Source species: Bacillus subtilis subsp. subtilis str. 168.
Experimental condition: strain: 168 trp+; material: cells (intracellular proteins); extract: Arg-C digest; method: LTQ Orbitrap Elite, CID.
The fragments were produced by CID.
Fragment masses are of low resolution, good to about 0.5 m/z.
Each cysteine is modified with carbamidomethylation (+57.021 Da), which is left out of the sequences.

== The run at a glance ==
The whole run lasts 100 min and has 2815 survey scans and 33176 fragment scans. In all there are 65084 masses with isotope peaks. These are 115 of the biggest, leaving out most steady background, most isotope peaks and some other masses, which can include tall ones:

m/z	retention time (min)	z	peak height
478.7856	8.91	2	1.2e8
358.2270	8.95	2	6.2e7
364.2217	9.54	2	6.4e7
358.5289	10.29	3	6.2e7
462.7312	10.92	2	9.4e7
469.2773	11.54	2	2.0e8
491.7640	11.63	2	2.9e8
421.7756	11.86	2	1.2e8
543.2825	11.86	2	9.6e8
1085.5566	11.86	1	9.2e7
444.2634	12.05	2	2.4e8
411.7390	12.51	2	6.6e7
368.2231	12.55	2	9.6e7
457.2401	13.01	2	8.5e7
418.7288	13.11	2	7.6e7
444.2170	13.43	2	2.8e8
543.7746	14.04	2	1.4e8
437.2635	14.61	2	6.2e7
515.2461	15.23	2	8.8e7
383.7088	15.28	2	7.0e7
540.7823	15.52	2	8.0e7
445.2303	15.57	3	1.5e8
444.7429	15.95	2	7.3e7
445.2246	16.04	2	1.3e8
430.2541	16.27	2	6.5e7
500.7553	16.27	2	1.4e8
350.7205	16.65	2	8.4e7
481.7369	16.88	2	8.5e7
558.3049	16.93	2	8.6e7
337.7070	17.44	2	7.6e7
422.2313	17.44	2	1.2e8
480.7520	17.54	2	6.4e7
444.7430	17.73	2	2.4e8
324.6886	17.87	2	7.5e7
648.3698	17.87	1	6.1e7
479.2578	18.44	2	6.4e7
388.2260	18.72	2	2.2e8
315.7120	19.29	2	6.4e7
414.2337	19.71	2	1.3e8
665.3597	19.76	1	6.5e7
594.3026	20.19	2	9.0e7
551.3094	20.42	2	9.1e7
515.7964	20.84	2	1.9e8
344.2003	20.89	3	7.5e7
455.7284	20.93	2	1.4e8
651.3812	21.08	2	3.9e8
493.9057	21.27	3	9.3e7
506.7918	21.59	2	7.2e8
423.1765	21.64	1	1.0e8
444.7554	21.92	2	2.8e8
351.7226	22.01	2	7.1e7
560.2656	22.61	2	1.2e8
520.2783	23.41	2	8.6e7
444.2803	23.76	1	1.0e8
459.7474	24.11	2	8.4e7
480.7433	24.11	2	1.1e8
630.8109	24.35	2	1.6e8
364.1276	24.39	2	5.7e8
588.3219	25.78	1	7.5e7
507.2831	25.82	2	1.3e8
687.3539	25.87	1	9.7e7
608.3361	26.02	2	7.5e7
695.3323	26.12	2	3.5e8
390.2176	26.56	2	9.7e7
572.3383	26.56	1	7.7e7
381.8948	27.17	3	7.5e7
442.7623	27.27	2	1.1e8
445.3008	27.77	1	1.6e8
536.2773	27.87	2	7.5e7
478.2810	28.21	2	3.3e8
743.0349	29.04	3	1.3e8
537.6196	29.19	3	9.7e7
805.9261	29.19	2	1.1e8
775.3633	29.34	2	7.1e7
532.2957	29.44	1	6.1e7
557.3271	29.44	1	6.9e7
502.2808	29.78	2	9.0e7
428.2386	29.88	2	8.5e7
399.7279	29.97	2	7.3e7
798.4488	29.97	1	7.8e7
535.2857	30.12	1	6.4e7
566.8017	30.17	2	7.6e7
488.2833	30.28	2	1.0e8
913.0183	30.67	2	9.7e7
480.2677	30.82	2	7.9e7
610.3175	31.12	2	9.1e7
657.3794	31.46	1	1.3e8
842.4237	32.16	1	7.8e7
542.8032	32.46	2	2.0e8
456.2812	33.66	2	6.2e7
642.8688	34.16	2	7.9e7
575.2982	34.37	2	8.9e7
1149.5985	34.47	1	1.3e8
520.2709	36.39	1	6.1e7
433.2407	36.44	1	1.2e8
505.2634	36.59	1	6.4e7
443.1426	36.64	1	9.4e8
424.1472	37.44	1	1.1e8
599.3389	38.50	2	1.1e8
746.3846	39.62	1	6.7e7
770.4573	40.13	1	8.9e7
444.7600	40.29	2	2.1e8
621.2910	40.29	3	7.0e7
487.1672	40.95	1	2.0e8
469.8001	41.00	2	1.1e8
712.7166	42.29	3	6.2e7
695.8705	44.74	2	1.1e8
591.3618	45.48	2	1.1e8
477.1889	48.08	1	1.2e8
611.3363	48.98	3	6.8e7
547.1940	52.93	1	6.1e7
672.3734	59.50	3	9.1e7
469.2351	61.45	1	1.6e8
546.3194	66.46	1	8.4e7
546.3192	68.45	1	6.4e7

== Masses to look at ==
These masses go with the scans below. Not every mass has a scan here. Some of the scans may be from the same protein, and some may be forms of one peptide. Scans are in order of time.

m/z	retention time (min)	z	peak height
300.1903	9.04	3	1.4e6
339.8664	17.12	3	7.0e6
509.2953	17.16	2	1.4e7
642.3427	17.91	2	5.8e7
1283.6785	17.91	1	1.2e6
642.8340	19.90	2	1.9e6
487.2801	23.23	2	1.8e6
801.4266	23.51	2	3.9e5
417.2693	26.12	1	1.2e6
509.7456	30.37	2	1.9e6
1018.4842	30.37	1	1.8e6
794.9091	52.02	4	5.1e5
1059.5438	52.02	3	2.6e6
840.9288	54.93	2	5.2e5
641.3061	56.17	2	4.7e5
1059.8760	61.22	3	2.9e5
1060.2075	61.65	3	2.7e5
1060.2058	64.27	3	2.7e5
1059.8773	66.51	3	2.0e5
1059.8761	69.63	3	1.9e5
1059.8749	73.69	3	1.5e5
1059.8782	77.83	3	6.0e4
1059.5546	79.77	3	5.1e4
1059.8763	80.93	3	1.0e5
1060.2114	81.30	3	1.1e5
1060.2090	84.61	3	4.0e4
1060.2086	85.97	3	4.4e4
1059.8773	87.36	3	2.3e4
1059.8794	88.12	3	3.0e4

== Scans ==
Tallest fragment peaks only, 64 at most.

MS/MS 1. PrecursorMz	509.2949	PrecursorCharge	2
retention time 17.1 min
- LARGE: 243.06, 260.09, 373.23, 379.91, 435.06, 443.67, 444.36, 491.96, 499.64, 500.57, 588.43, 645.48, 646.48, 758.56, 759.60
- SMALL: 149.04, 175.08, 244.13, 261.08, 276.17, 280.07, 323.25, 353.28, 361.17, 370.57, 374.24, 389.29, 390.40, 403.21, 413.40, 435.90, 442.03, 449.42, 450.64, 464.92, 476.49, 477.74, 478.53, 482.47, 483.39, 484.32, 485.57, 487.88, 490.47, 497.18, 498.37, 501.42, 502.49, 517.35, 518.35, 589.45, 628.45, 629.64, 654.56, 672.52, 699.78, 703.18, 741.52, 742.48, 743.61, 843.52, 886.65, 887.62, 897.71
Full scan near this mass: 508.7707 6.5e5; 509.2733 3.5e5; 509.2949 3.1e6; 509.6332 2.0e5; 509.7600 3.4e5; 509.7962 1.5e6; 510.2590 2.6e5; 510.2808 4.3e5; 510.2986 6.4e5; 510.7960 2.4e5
What it could be:
* MQIGAKLTR	99%
From: Cell division protein FtsZ (ftsZ, P17865)
Annotation:
m/z 175.08: y1 +R
m/z 276.17: y2 +T
m/z 389.29: y3 +L
m/z 517.35: y4 +K
m/z 588.43: y5 +A
m/z 645.48: y6 +G
m/z 323.25: y6++
m/z 758.56: y7 +I
m/z 379.91: y7++
m/z 886.65: y8 +Q
m/z 443.67: y8++
m/z 260.09: b2 +MQ
m/z 373.23: b3 +I
m/z 742.48: b7
m/z 843.52: b8 +T
m/z 628.45: y6-NH3
m/z 741.52: y7-NH3
m/z 435.06: y8-H2O++
m/z 243.06: b2-NH3
m/z 500.57: parent-H2O++
m/z 374.24: b3 iso1
m/z 518.35: y4 iso1
m/z 589.45: y5 iso1
m/z 646.48: y6 iso1
m/z 759.60: y7 iso1
m/z 887.62: y8 iso1

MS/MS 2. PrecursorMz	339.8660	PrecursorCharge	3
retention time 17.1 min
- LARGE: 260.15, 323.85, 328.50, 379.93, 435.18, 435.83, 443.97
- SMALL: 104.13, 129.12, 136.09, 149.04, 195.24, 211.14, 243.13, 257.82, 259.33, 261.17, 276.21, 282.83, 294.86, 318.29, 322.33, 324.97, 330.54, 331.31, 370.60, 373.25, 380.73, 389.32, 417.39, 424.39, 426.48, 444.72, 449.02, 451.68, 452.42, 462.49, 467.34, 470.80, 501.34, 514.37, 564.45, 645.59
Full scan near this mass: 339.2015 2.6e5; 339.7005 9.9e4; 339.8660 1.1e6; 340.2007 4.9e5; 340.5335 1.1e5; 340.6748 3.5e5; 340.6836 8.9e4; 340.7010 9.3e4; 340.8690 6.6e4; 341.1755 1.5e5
Same neutral mass as scan 1, at another charge and at about the same time. Recurring here: scan 1's b2, y2, y3, y7++ and y8++.
What it could be:
* MQIGAKLTR	99%
From: Cell division protein FtsZ (ftsZ, P17865)
Annotation:
m/z 276.21: y2 +TR
m/z 389.32: y3 +L
m/z 195.24: y3++
m/z 379.93: y7++
m/z 443.97: y8++ +Q
m/z 260.15: b2 +MQ
m/z 243.13: b2-NH3

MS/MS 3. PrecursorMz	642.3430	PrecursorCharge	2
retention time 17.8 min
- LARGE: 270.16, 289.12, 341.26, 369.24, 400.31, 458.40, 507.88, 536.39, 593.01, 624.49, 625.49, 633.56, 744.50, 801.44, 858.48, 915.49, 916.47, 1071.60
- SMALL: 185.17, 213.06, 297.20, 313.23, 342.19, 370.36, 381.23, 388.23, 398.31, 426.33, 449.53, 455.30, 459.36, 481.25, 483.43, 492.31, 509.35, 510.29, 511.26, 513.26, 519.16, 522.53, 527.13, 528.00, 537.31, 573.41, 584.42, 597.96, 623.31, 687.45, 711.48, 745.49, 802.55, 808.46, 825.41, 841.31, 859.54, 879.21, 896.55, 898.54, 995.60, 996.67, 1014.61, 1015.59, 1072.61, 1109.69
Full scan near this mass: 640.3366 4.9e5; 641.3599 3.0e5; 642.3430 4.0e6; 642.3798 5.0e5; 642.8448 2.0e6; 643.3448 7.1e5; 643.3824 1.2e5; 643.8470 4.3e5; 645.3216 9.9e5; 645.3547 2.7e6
What it could be:
* VIGVGGGGNNAVNR	99%
From: Cell division protein FtsZ (ftsZ, P17865)
Annotation:
m/z 289.12: y2 +NR
m/z 388.23: y3 +V
m/z 573.41: y5 +NA
m/z 687.45: y6 +N
m/z 744.50: y7 +G
m/z 801.44: y8 +G
m/z 858.48: y9 +G
m/z 915.49: y10 +G
m/z 458.40: y10++
m/z 1014.61: y11 +V
m/z 507.88: y11++
m/z 1071.60: y12 +G
m/z 536.39: y12++
m/z 593.01: y13++ +I
m/z 213.06: b2 +VI
m/z 270.16: b3 +G
m/z 369.24: b4 +V
m/z 426.33: b5 +G
m/z 483.43: b6 +G
m/z 711.48: b9 +GGN
m/z 825.41: b10 +N
m/z 896.55: b11 +A
m/z 995.60: b12 +V
m/z 1109.69: b13 +N
m/z 898.54: y10-NH3
m/z 808.46: b10-NH3
m/z 185.17: a2
m/z 341.26: a4
m/z 398.31: a5
m/z 455.30: a6
m/z 633.56: parent-H2O++
m/z 370.36: b4 iso1
m/z 745.49: y7 iso1
m/z 802.55: y8 iso1
m/z 859.54: y9 iso1
m/z 916.47: y10 iso1
m/z 996.67: b12 iso1
m/z 1015.59: y11 iso1
m/z 1072.61: y12 iso1

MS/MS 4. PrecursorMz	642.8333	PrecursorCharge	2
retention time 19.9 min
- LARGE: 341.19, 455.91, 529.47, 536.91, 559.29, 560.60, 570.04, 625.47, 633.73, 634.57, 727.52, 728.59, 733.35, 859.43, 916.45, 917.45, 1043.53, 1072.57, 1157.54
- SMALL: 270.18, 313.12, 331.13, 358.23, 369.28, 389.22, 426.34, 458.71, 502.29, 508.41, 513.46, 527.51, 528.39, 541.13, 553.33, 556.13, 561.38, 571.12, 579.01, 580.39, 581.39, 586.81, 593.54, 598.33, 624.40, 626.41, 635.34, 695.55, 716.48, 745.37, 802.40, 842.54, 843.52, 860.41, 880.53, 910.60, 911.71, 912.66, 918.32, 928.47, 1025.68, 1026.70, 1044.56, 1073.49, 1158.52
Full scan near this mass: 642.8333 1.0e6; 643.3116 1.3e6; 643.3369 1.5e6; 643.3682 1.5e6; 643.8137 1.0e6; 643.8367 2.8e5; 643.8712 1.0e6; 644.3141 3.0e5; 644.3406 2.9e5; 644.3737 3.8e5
Relative to scan 3, the neutral mass is about 0.98 Da heavier. Recurring here: that scan's b3, b4, b5 and y10++.
What it could be:
* VIGVGGGGNNAVN(+0.98)R	55%
* VIGVGGGGN(+0.98)NAVNR	25%
* VIGVGGGGNN(+0.98)AVNR	15%
The site of the modification is ambiguous.
From: Cell division protein FtsZ (ftsZ, P17865)
Annotation under the best match:
m/z 389.22: y3 +VN(+0.98)R
m/z 745.37: y7
m/z 802.40: y8 +G
m/z 859.43: y9 +G
m/z 916.45: y10 +G
m/z 458.71: y10++
m/z 508.41: y11++ +V
m/z 1072.57: y12 +G
m/z 536.91: y12++
m/z 593.54: y13++ +I
m/z 270.18: b3 +VIG
m/z 369.28: b4 +V
m/z 426.34: b5 +G
m/z 842.54: y9-NH3
m/z 341.19: a4
m/z 633.73: parent-H2O++
m/z 843.52: y9-NH3 iso1
m/z 860.41: y9 iso1
m/z 917.45: y10 iso1
m/z 1073.49: y12 iso1

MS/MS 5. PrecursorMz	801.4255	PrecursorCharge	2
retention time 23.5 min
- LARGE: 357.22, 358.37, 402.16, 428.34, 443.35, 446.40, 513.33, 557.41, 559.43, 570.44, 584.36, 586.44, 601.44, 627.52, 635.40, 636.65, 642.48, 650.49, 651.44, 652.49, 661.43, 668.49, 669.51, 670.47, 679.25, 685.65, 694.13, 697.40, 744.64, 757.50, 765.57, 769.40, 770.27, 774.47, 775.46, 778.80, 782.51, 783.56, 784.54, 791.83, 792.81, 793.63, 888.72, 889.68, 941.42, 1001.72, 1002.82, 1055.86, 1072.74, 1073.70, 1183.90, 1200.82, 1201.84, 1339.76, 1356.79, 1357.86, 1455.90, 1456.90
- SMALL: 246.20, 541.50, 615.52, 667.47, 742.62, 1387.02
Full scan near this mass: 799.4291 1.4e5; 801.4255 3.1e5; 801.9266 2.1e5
What it could be:
* NTDAQALNLSKAEVK	99%
From: Cell division protein FtsZ (ftsZ, P17865)
Annotation:
m/z 246.20: y2 +VK
m/z 446.40: y4 +AE
m/z 661.43: y6 +SK
m/z 774.47: y7 +L
m/z 888.72: y8 +N
m/z 1001.72: y9 +L
m/z 1072.74: y10 +A
m/z 1200.82: y11 +Q
m/z 636.65: y12++ +A
m/z 694.13: y13++ +D
m/z 744.64: y14++ +T
m/z 402.16: b4
m/z 601.44: b6 +QA
m/z 941.42: b9 +LNL
m/z 1356.79: b13
m/z 1455.90: b14 +V
m/z 428.34: y4-H2O
m/z 557.41: y5-NH3
m/z 757.50: y7-NH3
m/z 513.33: b5-NH3
m/z 584.36: b6-NH3
m/z 697.40: b7-NH3
m/z 1339.76: b13-NH3
m/z 792.81: parent-H2O++
m/z 775.46: y7 iso1
m/z 889.68: y8 iso1
m/z 1002.82: y9 iso1
m/z 1073.70: y10 iso1
m/z 1201.84: y11 iso1
m/z 1357.86: b13 iso1
m/z 1456.90: b14 iso1

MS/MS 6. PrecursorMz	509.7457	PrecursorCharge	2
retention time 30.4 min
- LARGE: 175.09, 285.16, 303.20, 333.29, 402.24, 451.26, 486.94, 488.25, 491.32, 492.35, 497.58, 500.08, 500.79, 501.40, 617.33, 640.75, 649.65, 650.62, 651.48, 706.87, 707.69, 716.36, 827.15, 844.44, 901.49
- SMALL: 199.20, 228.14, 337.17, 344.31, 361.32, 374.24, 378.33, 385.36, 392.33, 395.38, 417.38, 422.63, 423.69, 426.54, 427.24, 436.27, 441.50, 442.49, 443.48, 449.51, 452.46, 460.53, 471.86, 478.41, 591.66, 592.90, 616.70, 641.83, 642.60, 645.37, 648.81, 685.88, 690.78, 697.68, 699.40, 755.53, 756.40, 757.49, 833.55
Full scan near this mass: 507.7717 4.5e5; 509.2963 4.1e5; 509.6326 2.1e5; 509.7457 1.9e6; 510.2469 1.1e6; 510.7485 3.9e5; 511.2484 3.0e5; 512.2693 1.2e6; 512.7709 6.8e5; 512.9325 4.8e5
What it could be:
* MIENEVQGV	99%
From: Cell division protein FtsZ (ftsZ, P17865)
Annotation:
m/z 175.09: y2 +GV
m/z 303.20: y3 +Q
m/z 402.24: y4 +V
m/z 645.37: y6 +NE
m/z 374.24: b3 +MIE
m/z 488.25: b4 +N
m/z 617.33: b5 +E
m/z 716.36: b6 +V
m/z 844.44: b7 +Q
m/z 901.49: b8 +G
m/z 285.16: y3-H2O
m/z 756.40: y7-H2O
m/z 699.40: b6-NH3
m/z 500.79: parent-H2O++

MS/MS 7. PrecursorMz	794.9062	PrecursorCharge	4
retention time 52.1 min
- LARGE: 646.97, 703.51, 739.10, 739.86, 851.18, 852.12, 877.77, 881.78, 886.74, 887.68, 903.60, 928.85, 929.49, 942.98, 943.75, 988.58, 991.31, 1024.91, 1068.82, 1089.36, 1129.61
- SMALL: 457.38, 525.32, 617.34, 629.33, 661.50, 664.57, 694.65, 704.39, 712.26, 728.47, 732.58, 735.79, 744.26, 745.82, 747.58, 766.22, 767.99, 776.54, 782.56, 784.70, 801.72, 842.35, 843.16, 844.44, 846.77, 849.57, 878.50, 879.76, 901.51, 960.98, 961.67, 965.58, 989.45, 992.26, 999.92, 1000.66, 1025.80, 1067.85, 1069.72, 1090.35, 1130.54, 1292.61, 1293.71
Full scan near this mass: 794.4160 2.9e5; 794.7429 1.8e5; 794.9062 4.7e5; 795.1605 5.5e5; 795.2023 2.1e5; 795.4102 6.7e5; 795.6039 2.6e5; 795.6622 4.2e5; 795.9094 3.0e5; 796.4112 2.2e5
Relative to scan 6, the neutral mass is about 2158.12 Da heavier. Recurring here: that scan's b5, b7 and b8.
What it could be:
* MIENEVQGVEYIAVNTDAQALNLSKAEVK	90%
From: Cell division protein FtsZ (ftsZ, P17865)
Annotation:
m/z 661.50: y6
m/z 744.26: y14++
m/z 801.72: y15++ +N
m/z 851.18: y16++ +V
m/z 886.74: y17++ +A
m/z 942.98: y18++ +I
m/z 1024.91: y19++ +Y
m/z 1089.36: y20++ +E
m/z 617.34: b5
m/z 844.44: b7 +VQ
m/z 901.51: b8 +G
m/z 1000.66: b9 +V
m/z 1129.61: b10 +E
m/z 1292.61: b11 +Y
m/z 646.97: b11++
m/z 703.51: b12++ +I
m/z 739.10: b13++ +A
m/z 1130.54: b10 iso1
m/z 1293.71: b11 iso1

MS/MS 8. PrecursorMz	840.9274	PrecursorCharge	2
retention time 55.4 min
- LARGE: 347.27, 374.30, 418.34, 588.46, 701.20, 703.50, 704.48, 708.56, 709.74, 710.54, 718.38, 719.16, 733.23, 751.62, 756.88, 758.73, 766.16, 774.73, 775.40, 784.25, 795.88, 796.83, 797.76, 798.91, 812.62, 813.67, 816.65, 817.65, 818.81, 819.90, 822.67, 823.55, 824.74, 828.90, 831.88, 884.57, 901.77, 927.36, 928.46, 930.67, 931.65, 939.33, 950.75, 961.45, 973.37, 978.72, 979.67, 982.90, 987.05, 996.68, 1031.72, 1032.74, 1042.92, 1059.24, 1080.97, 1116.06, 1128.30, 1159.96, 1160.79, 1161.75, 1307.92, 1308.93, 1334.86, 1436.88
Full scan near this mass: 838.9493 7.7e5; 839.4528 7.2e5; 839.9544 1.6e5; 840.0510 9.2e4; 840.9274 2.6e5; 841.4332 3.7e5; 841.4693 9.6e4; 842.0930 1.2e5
What it could be:
* MLEFETNIDGLASIK	99%
From: Cell division protein FtsZ (ftsZ, P17865)
Annotation:
m/z 347.27: y3 +SIK
m/z 418.34: y4 +A
m/z 588.46: y6 +GL
m/z 703.50: y7 +D
m/z 816.65: y8 +I
m/z 930.67: y9 +N
m/z 1031.72: y10 +T
m/z 1160.79: y11 +E
m/z 1307.92: y12 +F
m/z 1436.88: y13 +E
m/z 719.16: y13++
m/z 775.40: y14++ +L
m/z 374.30: b3 +MLE
m/z 978.72: b8
m/z 1334.86: b12
m/z 831.88: parent-H2O++
m/z 704.48: y7 iso1
m/z 931.65: y9 iso1
m/z 1032.74: y10 iso1
m/z 1161.75: y11 iso1
m/z 1308.93: y12 iso1

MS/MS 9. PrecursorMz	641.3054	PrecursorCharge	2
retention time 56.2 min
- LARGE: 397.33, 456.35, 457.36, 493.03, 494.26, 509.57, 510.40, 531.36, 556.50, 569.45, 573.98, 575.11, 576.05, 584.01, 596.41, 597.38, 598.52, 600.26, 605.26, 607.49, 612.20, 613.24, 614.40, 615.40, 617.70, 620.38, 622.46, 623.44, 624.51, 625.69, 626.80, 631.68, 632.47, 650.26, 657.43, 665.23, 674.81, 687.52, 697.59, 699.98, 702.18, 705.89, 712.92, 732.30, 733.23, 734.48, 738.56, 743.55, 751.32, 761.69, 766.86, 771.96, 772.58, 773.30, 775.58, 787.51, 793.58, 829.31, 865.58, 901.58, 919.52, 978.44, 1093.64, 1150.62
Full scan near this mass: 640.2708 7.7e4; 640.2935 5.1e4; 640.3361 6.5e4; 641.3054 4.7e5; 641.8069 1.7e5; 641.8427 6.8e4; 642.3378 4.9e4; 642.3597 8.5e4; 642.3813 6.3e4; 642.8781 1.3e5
What it could be:
* MLEFETNIDGL	99%
From: Cell division protein FtsZ (ftsZ, P17865)
Annotation:
m/z 531.36: y5
m/z 650.26: b5
m/z 751.32: b6 +T
m/z 865.58: b7 +N
m/z 978.44: b8 +I
m/z 1093.64: b9 +D
m/z 1150.62: y10 or b10

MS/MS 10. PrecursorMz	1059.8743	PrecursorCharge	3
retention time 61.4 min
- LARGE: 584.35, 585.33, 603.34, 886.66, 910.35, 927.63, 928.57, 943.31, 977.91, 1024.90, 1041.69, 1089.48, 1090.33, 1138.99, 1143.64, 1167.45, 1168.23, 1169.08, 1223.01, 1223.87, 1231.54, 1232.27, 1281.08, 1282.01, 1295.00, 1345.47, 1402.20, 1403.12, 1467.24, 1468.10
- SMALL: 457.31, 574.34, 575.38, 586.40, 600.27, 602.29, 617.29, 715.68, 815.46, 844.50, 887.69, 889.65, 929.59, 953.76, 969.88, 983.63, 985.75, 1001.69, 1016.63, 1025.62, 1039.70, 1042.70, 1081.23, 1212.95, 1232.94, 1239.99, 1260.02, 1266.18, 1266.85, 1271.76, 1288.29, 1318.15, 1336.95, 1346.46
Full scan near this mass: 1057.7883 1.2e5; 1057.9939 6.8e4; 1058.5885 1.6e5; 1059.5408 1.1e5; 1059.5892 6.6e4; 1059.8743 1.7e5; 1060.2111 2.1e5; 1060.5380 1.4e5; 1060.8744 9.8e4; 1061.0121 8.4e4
Relative to scan 7, this peptide measures about 1.01 Da heavier. Shared peaks include scan 7's b5, b7 and y19++.
What it could be:
* MIENEVQGVEYIAVN(+0.98)TDAQALNLSKAEVK	55%
* MIENEVQGVEYIAVNTDAQ(+0.98)ALNLSKAEVK	15%
* MIENEVQGVEYIAVNTDAQALN(+0.98)LSKAEVK	10%
* another sequence or form	20%
The site of the modification is ambiguous.
From: Cell division protein FtsZ (ftsZ, P17865)
Annotation under the best match:
m/z 574.34: y5
m/z 1001.69: y9
m/z 1271.76: y12 +AQA
m/z 1024.90: y19++
m/z 1138.99: y21++ +VE
m/z 1167.45: y22++ +G
m/z 1231.54: y23++ +Q
m/z 1281.08: y24++ +V
m/z 1345.47: y25++ +E
m/z 1403.12: y26++ +N
m/z 617.29: b5
m/z 844.50: b7 +VQ
m/z 1402.20: b26++
m/z 600.27: b5-NH3
m/z 1089.48: y20++ or b20++

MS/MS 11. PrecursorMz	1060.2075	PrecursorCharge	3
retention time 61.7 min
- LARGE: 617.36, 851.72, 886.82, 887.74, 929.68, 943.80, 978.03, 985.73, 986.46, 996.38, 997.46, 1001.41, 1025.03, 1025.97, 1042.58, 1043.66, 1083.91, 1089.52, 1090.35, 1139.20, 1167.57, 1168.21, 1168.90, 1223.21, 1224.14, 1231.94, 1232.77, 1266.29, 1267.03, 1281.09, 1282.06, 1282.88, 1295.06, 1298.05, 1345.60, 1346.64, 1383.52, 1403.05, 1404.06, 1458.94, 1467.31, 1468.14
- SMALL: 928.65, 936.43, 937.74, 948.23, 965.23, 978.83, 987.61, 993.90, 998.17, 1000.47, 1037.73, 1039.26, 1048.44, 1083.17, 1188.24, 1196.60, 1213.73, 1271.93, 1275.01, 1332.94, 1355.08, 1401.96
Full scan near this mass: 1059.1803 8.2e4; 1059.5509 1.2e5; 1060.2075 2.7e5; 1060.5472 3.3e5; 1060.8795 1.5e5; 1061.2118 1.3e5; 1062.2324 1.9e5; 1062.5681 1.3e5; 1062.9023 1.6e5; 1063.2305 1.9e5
What it could be:
* MIENEVQGVEYIAVNTDAQ(+0.98)ALNLSKAEVK picked at isotope +1	85%
* another sequence or form	15%
From: Cell division protein FtsZ (ftsZ, P17865)
Annotation:
m/z 1001.41: y9
m/z 851.72: y16++
m/z 943.80: y18++ +IA
m/z 1025.03: y19++ +Y
m/z 1139.20: y21++ +VE
m/z 1167.57: y22++ +G
m/z 1231.94: y23++ +Q
m/z 1281.09: y24++ +V
m/z 1345.60: y25++ +E
m/z 1403.05: y26++ +N
m/z 617.36: b5
m/z 1000.47: b9

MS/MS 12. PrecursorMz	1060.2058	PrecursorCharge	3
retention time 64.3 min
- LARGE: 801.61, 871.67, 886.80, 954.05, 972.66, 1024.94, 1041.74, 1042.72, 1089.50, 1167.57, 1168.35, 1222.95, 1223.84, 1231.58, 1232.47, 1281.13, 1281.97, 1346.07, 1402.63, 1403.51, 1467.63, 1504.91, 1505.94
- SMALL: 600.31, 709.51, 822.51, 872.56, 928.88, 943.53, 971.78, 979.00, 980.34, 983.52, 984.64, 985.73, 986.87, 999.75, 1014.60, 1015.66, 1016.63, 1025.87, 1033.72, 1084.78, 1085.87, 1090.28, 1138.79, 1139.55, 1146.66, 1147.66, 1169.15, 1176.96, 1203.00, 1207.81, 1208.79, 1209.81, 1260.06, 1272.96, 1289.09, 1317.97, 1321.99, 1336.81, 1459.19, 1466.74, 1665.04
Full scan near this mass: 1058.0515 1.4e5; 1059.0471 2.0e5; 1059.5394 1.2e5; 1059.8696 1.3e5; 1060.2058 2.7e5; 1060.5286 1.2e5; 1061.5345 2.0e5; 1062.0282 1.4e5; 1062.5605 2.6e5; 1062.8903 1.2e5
What it could be:
* MIENEVQGVEYIAVN(+0.98)TDAQALNLSKAEVK picked at isotope +1	55%
* MIENEVQGVEYIAVNTDAQ(+0.98)ALNLSKAEVK picked at isotope +1	25%
* another sequence or form	20%
From: Cell division protein FtsZ (ftsZ, P17865), if the peptide is right
Annotation under the best match:
m/z 886.80: y17++
m/z 943.53: y18++ +I
m/z 1024.94: y19++ +Y
m/z 1167.57: y22++ +GVE
m/z 1231.58: y23++ +Q
m/z 1281.13: y24++ +V
m/z 1346.07: y25++ +E
m/z 1467.63: y27++ +EN
m/z 954.05: b17++
m/z 1466.74: b27++
m/z 984.64: y9-NH3
m/z 1336.81: y25-H2O++
m/z 600.31: b5-NH3
m/z 1089.50: y20++ or b20++
m/z 1402.63: y26++ or b26++

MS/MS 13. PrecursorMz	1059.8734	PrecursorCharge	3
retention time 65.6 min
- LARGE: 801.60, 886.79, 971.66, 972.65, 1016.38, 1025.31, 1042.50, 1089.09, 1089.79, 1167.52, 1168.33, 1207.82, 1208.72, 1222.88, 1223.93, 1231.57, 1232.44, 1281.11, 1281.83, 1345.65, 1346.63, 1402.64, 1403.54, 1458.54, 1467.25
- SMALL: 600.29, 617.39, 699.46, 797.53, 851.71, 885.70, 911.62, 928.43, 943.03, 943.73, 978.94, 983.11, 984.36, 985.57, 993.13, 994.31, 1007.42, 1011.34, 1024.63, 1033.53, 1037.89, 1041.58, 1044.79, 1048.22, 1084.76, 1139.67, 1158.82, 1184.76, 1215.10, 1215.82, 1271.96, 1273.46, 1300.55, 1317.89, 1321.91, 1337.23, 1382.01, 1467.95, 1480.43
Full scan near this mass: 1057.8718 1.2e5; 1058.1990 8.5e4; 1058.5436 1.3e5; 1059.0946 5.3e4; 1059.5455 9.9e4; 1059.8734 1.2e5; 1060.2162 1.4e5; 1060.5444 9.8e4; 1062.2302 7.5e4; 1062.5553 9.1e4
What it could be:
* MIENEVQGVEYIAVN(+0.98)TDAQALNLSKAEVK	35%
* MIENEVQGVEYIAVNTDAQ(+0.98)ALNLSKAEVK	25%
* MIENEVQ(+0.98)GVEYIAVNTDAQALNLSKAEVK	10%
* MIENEVQGVEYIAVNTDAQALN(+0.98)LSKAEVK	10%
* another sequence or form	20%
The site of the modification is ambiguous.
From: Cell division protein FtsZ (ftsZ, P17865), if the peptide is right
Annotation under the best match:
m/z 851.71: y16++
m/z 886.79: y17++ +A
m/z 943.73: y18++ +I
m/z 1025.31: y19++ +Y
m/z 1089.79: y20++ +E
m/z 1167.52: y22++ +GV
m/z 1231.57: y23++ +Q
m/z 1281.11: y24++ +V
m/z 1345.65: y25++ +E
m/z 617.39: b5
m/z 1089.09: b20++
m/z 1158.82: y22-H2O++
m/z 1222.88: y23-H2O++
m/z 600.29: b5-NH3
m/z 1016.38: y28+++ or y19-H2O++
m/z 1402.64: y26++ or b26++

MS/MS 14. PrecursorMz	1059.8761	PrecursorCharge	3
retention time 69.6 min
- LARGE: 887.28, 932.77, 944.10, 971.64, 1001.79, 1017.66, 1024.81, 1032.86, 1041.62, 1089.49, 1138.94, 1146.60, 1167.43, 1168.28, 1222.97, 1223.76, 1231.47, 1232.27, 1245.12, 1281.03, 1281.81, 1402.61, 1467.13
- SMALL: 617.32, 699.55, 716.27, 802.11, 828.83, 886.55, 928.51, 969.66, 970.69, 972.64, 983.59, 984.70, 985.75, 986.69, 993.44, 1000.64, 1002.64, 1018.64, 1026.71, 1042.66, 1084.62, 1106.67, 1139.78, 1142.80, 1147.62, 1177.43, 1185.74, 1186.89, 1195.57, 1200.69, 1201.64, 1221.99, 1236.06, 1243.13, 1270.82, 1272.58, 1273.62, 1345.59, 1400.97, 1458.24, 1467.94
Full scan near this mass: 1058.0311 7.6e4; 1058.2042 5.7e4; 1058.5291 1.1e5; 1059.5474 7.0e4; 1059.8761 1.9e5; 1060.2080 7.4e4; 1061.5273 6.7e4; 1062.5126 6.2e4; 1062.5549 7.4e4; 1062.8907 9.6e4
What it could be:
* MIENEVQGVEYIAVNTDAQALN(+0.98)LSKAEVK	45%
* MIENEVQGVEYIAVNTDAQ(+0.98)ALNLSKAEVK	30%
* MIENEVQGVEYIAVN(+0.98)TDAQALNLSKAEVK	10%
The site of the modification is ambiguous.
From: Cell division protein FtsZ (ftsZ, P17865)
Annotation under the best match:
m/z 1201.64: y11
m/z 802.11: y15++
m/z 1089.49: y20++
m/z 1138.94: y21++ +V
m/z 1167.43: y22++ +G
m/z 1231.47: y23++ +Q
m/z 1281.03: y24++ +V
m/z 1345.59: y25++ +E
m/z 617.32: b5
m/z 716.27: b6 +V
m/z 1000.64: b9 +QGV
m/z 984.70: y9-H2O
m/z 887.28: y17++ or b16-H2O++
m/z 1402.61: y26++ or b26++
m/z 1467.13: y27++ or b27++

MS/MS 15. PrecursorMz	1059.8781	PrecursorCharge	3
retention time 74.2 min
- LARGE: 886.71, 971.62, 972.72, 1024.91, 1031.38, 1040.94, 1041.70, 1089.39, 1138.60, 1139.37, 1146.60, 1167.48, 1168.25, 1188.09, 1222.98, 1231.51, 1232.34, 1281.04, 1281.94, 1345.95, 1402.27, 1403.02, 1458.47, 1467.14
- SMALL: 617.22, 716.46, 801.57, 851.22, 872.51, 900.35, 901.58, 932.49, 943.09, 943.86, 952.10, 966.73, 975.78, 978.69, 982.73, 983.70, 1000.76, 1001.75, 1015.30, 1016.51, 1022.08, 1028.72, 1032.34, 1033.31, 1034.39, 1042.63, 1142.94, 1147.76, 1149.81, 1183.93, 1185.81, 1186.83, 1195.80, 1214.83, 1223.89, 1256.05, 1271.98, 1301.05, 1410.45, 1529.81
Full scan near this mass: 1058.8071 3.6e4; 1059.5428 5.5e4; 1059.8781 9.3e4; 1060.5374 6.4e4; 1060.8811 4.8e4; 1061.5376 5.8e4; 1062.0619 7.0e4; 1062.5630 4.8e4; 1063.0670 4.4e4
What it could be:
* MIENEVQGVEYIAVNTDAQALNLSKAEVK picked at isotope +1	65%
* MIENEVQGVEYIAVN(+0.98)TDAQALNLSKAEVK	10%
* MIENEVQGVEYIAVNTDAQ(+0.98)ALNLSKAEVK	5%
* another sequence or form	20%
From: Cell division protein FtsZ (ftsZ, P17865), if the peptide is right
Annotation under the best match:
m/z 1001.75: y9
m/z 801.57: y15++
m/z 851.22: y16++ +V
m/z 886.71: y17++ +A
m/z 943.09: y18++ +I
m/z 1024.91: y19++ +Y
m/z 1089.39: y20++ +E
m/z 1138.60: y21++ +V
m/z 1167.48: y22++ +G
m/z 1231.51: y23++ +Q
m/z 1281.04: y24++ +V
m/z 1467.14: y27++ +ENE
m/z 617.22: b5
m/z 716.46: b6 +V
m/z 901.58: b8 +QG

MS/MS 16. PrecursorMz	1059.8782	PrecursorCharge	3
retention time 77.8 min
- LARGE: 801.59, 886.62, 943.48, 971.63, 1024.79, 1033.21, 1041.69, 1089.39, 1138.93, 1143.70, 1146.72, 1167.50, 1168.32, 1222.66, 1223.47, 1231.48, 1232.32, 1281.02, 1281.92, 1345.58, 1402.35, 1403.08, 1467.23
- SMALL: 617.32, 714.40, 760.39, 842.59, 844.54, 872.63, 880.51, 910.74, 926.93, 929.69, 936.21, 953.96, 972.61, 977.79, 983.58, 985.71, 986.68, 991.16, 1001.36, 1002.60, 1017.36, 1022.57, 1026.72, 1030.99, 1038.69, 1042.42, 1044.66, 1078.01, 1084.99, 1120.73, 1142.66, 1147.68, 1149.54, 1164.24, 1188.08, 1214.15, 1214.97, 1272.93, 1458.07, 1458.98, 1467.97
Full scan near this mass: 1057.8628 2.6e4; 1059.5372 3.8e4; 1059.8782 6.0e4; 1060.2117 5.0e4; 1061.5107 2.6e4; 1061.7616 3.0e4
Compared with scan 7, this peptide measures about 1.02 Da heavier. Shared peaks include that scan's b5, b7, y18++ and y20++.
What it could be:
* MIENEVQGVEYIAVNTDAQALN(+0.98)LSKAEVK	55%
* MIENEVQGVEYIAVNTDAQ(+0.98)ALNLSKAEVK	15%
* MIENEVQGVEYIAVN(+0.98)TDAQALNLSKAEVK	10%
* another sequence or form	20%
The site of the modification is ambiguous.
From: Cell division protein FtsZ (ftsZ, P17865)
Annotation under the best match:
m/z 1002.60: y9
m/z 943.48: y18++
m/z 1089.39: y20++ +EY
m/z 1138.93: y21++ +V
m/z 1167.50: y22++ +G
m/z 1231.48: y23++ +Q
m/z 1281.02: y24++ +V
m/z 1345.58: y25++ +E
m/z 1403.08: y26++ +N
m/z 617.32: b5
m/z 844.54: b7 +VQ
m/z 1402.35: b26++
m/z 1222.66: y23-H2O++

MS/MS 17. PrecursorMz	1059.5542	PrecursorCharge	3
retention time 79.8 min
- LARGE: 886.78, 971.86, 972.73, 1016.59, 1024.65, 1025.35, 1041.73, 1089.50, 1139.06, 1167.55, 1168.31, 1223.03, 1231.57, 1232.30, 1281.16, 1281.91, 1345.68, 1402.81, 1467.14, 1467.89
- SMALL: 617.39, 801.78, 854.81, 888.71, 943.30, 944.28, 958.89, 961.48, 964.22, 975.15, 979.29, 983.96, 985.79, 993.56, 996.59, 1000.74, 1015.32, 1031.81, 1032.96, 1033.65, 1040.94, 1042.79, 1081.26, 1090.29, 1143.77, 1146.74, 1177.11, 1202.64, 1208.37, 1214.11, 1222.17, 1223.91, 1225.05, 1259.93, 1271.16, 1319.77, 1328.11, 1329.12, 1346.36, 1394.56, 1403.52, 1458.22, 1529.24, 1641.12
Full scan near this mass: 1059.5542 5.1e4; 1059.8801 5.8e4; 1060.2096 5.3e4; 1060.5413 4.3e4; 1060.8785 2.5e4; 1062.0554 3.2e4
The same neutral mass as scan 7, in a different charge state, but 28 min later. Shared peaks include scan 7's b5, y15++, y17++, y18++, y19++ and y20++.
What it could be:
* MIENEVQGVEYIAVNTDAQALNLSKAEVK	90%
From: Cell division protein FtsZ (ftsZ, P17865)
Annotation:
m/z 888.71: y8
m/z 801.78: y15++
m/z 886.78: y17++ +AV
m/z 943.30: y18++ +I
m/z 1024.65: y19++ +Y
m/z 1089.50: y20++ +E
m/z 1139.06: y21++ +V
m/z 1167.55: y22++ +G
m/z 1231.57: y23++ +Q
m/z 1281.16: y24++ +V
m/z 1345.68: y25++ +E
m/z 1467.14: y27++ +EN
m/z 617.39: b5

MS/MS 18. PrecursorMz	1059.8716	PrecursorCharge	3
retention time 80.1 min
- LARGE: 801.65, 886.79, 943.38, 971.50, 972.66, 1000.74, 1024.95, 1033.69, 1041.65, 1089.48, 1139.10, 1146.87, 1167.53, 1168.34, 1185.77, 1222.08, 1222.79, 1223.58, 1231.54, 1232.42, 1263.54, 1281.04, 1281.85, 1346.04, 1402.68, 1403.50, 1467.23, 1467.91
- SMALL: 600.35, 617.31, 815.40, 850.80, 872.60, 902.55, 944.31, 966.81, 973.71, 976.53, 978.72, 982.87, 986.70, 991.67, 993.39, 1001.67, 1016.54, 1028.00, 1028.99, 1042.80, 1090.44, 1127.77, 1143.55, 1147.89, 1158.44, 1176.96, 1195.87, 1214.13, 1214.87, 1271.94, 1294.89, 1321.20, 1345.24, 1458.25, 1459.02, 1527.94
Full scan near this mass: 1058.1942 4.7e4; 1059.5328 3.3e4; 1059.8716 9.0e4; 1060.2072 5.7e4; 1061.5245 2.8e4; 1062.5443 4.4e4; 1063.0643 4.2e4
What it could be:
* MIENEVQGVEYIAVN(+0.98)TDAQALNLSKAEVK	45%
* MIENEVQGVEYIAVNTDAQ(+0.98)ALNLSKAEVK	30%
* MIENEVQGVEYIAVNTDAQALN(+0.98)LSKAEVK	10%
* another sequence or form	15%
The site of the modification is ambiguous.
From: Cell division protein FtsZ (ftsZ, P17865)
Annotation under the best match:
m/z 943.38: y18++
m/z 1024.95: y19++ +Y
m/z 1139.10: y21++ +VE
m/z 1167.53: y22++ +G
m/z 1231.54: y23++ +Q
m/z 1281.04: y24++ +V
m/z 1346.04: y25++ +E
m/z 978.72: y27+++ +EN
m/z 617.31: b5
m/z 1222.79: y23-H2O++
m/z 600.35: b5-NH3
m/z 1089.48: y20++ or b20++
m/z 1402.68: y26++ or b26++

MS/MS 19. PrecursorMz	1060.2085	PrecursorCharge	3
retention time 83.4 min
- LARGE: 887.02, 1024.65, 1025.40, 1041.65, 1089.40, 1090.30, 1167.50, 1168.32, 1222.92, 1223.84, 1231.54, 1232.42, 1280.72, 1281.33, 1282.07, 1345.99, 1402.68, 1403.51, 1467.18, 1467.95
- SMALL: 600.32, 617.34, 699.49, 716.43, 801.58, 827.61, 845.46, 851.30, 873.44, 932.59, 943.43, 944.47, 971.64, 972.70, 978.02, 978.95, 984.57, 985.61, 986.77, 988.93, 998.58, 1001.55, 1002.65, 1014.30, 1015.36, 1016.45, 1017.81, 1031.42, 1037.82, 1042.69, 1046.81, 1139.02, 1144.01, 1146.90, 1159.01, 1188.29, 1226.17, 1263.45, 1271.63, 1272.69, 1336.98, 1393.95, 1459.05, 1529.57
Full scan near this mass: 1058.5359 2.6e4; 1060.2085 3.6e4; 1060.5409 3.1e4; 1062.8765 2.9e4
What it could be:
* MIENEVQGVEYIAVNTDAQ(+0.98)ALNLSKAEVK picked at isotope +1	85%
* another sequence or form	15%
From: Cell division protein FtsZ (ftsZ, P17865)
Annotation:
m/z 1001.55: y9
m/z 1272.69: y12 +AQ(+0.98)A
m/z 943.43: y18++
m/z 1025.40: y19++ +Y
m/z 1139.02: y21++ +VE
m/z 1167.50: y22++ +G
m/z 1231.54: y23++ +Q
m/z 1281.33: y24++ +V
m/z 1345.99: y25++ +E
m/z 617.34: b5
m/z 716.43: b6 +V
m/z 845.46: b15++
m/z 988.93: b18++ +TDA
m/z 984.57: y9-NH3
m/z 1222.92: y23-H2O++
m/z 600.32: b5-NH3
m/z 887.02: y17++ or b16-H2O++
m/z 1089.40: b20++ or y20++
m/z 1402.68: y26++ or b26++
m/z 1467.18: y27++ or b27++

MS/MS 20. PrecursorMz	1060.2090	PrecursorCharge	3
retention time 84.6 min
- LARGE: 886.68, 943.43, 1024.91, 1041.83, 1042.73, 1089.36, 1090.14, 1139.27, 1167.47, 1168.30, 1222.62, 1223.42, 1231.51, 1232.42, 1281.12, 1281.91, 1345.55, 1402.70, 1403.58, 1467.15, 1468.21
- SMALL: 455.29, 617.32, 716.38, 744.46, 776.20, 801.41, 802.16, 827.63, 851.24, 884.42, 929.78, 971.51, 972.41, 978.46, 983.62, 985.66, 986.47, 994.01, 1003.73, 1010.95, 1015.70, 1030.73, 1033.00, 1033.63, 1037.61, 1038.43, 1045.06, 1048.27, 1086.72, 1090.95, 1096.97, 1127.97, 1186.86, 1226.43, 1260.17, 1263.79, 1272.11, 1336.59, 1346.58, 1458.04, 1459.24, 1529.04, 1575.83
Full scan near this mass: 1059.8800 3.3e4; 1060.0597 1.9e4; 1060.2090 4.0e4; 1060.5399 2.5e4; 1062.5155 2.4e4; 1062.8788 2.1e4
What it could be:
* MIENEVQGVEYIAVN(+0.98)TDAQALNLSKAEVK picked at isotope +1	90%
From: Cell division protein FtsZ (ftsZ, P17865)
Annotation:
m/z 744.46: y14++
m/z 802.16: y15++ +N(+0.98)
m/z 943.43: y18++ +IAV
m/z 1024.91: y19++ +Y
m/z 1139.27: y21++ +VE
m/z 1167.47: y22++ +G
m/z 1231.51: y23++ +Q
m/z 1281.12: y24++ +V
m/z 1345.55: y25++ +E
m/z 617.32: b5
m/z 716.38: b6 +V
m/z 1575.83: b14
m/z 1222.62: y23-H2O++
m/z 884.42: b8-NH3
m/z 1089.36: b20++ or y20++
m/z 1467.15: y27++ or b27++

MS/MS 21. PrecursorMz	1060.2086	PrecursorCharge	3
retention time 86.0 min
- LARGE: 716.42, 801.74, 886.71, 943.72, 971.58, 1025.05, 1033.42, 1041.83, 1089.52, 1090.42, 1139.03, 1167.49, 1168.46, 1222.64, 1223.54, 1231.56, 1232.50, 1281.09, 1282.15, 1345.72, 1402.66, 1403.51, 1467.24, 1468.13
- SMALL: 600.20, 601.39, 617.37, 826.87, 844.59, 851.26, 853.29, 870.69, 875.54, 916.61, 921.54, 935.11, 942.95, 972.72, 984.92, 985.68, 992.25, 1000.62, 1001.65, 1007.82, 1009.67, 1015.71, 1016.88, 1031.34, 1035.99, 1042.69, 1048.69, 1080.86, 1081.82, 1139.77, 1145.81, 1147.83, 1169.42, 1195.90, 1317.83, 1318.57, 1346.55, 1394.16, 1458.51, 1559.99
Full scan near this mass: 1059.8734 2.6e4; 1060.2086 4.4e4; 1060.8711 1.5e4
What it could be:
* MIENEVQGVEYIAVNTDAQ(+0.98)ALNLSKAEVK picked at isotope +1	90%
From: Cell division protein FtsZ (ftsZ, P17865)
Annotation:
m/z 801.74: y15++
m/z 943.72: y18++ +IAV
m/z 1025.05: y19++ +Y
m/z 1139.03: y21++ +VE
m/z 1167.49: y22++ +G
m/z 1231.56: y23++ +Q
m/z 1281.09: y24++ +V
m/z 1345.72: y25++ +E
m/z 617.37: b5
m/z 716.42: b6 +V
m/z 844.59: b7 +Q
m/z 1000.62: b9 +GV
m/z 1145.81: b21++
m/z 1222.64: y23-H2O++
m/z 600.20: b5-NH3
m/z 1402.66: y26++ or b26++

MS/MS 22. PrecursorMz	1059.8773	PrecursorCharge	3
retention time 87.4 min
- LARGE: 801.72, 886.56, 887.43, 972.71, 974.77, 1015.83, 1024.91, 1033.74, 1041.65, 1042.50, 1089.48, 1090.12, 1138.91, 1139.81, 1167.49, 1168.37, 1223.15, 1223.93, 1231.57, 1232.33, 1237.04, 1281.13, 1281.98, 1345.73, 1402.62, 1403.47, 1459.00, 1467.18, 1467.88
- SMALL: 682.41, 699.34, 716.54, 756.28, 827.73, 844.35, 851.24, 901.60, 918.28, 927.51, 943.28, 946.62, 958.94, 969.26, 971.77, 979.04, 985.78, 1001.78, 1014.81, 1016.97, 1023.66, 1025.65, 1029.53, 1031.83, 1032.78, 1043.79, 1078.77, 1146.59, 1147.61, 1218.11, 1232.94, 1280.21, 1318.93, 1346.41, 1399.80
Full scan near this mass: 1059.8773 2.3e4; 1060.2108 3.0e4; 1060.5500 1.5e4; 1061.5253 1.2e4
What it could be:
* MIENEVQGVEYIAVNTDAQ(+0.98)ALNLSKAEVK	40%
* MIENEVQGVEYIAVN(+0.98)TDAQALNLSKAEVK	30%
* MIENEVQGVEYIAVNTDAQALN(+0.98)LSKAEVK	20%
The site of the modification is ambiguous.
From: Cell division protein FtsZ (ftsZ, P17865)
Annotation under the best match:
m/z 1001.78: y9
m/z 1024.91: y19++
m/z 1167.49: y22++ +GVE
m/z 1231.57: y23++ +Q
m/z 1281.13: y24++ +V
m/z 1345.73: y25++ +E
m/z 716.54: b6
m/z 844.35: b7 +Q
m/z 901.60: b8 +G
m/z 699.34: b6-NH3
m/z 1089.48: y20++ or b20++
m/z 1402.62: y26++ or b26++
m/z 1467.18: y27++ or b27++

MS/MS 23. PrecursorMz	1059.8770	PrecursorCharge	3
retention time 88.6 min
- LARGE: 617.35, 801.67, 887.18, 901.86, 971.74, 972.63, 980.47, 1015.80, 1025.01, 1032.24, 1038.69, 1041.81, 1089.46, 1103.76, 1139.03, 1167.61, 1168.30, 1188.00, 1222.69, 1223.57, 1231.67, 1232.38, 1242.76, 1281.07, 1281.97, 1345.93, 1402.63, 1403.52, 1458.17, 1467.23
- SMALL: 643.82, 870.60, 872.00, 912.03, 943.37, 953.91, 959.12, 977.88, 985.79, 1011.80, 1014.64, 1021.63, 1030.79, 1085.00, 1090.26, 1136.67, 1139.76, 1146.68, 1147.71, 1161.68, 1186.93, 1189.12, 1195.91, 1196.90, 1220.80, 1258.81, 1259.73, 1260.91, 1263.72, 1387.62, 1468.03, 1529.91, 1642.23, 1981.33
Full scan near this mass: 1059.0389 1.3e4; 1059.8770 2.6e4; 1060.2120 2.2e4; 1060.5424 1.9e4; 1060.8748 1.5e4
What it could be:
* MIENEVQGVEYIAVN(+0.98)TDAQALNLSKAEVK	35%
* MIENEVQGVEYIAVNTDAQ(+0.98)ALNLSKAEVK	30%
* MIENEVQGVEYIAVNTDAQALN(+0.98)LSKAEVK	15%
* another sequence or form	20%
The site of the modification is ambiguous.
From: Cell division protein FtsZ (ftsZ, P17865), if the peptide is right
Annotation under the best match:
m/z 887.18: y17++
m/z 943.37: y18++ +I
m/z 1025.01: y19++ +Y
m/z 1139.03: y21++ +VE
m/z 1167.61: y22++ +G
m/z 1231.67: y23++ +Q
m/z 1281.07: y24++ +V
m/z 1345.93: y25++ +E
m/z 617.35: b5
m/z 953.91: b17++
m/z 870.60: y8-H2O
m/z 1222.69: y23-H2O++
m/z 1387.62: b12-H2O
m/z 980.47: b18-H2O++
m/z 1136.67: b21-H2O++
m/z 1089.46: y20++ or b20++
m/z 1402.63: y26++ or b26++

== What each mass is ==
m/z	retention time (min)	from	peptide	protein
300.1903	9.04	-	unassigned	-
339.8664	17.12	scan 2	MQIGAKLTR	ftsZ
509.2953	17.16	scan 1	MQIGAKLTR	ftsZ
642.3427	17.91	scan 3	VIGVGGGGNNAVNR	ftsZ
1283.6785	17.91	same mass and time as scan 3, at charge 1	VIGVGGGGNNAVNR	ftsZ
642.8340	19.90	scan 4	VIGVGGGGNNAVN(+0.98)R (site uncertain)	ftsZ
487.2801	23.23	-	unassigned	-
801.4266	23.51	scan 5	NTDAQALNLSKAEVK	ftsZ
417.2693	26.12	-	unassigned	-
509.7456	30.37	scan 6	MIENEVQGV	ftsZ
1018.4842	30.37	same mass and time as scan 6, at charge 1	MIENEVQGV	ftsZ
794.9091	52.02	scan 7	MIENEVQGVEYIAVNTDAQALNLSKAEVK	ftsZ
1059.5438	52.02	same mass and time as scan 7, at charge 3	MIENEVQGVEYIAVNTDAQALNLSKAEVK	ftsZ
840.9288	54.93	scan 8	MLEFETNIDGLASIK	ftsZ
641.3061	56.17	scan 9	MLEFETNIDGL	ftsZ
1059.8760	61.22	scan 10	MIENEVQGVEYIAVN(+0.98)TDAQALNLSKAEVK (site uncertain)	ftsZ
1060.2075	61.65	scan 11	MIENEVQGVEYIAVNTDAQ(+0.98)ALNLSKAEVK picked at isotope +1	ftsZ
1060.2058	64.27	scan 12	MIENEVQGVEYIAVN(+0.98)TDAQALNLSKAEVK picked at isotope +1 (uncertain)	ftsZ, if the peptide is right
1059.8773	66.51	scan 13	MIENEVQGVEYIAVN(+0.98)TDAQALNLSKAEVK (only a guess)	ftsZ, if the peptide is right
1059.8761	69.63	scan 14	MIENEVQGVEYIAVNTDAQALN(+0.98)LSKAEVK (site uncertain)	ftsZ
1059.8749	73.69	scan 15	MIENEVQGVEYIAVNTDAQALNLSKAEVK picked at isotope +1 (uncertain)	ftsZ, if the peptide is right
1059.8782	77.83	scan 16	MIENEVQGVEYIAVNTDAQALN(+0.98)LSKAEVK (site uncertain)	ftsZ
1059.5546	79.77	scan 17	MIENEVQGVEYIAVNTDAQALNLSKAEVK	ftsZ
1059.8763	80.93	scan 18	MIENEVQGVEYIAVN(+0.98)TDAQALNLSKAEVK (site uncertain)	ftsZ
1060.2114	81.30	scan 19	MIENEVQGVEYIAVNTDAQ(+0.98)ALNLSKAEVK picked at isotope +1	ftsZ
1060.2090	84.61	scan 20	MIENEVQGVEYIAVN(+0.98)TDAQALNLSKAEVK picked at isotope +1	ftsZ
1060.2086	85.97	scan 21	MIENEVQGVEYIAVNTDAQ(+0.98)ALNLSKAEVK picked at isotope +1	ftsZ
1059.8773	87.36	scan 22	MIENEVQGVEYIAVNTDAQ(+0.98)ALNLSKAEVK (site uncertain)	ftsZ
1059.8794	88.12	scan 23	MIENEVQGVEYIAVN(+0.98)TDAQALNLSKAEVK (only a guess)	ftsZ, if the peptide is right

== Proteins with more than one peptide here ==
- Scans 1, 2, 3, 4, 5, 6, 7, 8, 9, 10, 11, 14, 16, 17, 18, 19, 20, 21 and 22: 7 peptides of Cell division protein FtsZ (ftsZ, P17865). These scans cover residues 1-67 of its 382 residues. Scans 12, 13, 15 and 23 may belong here too.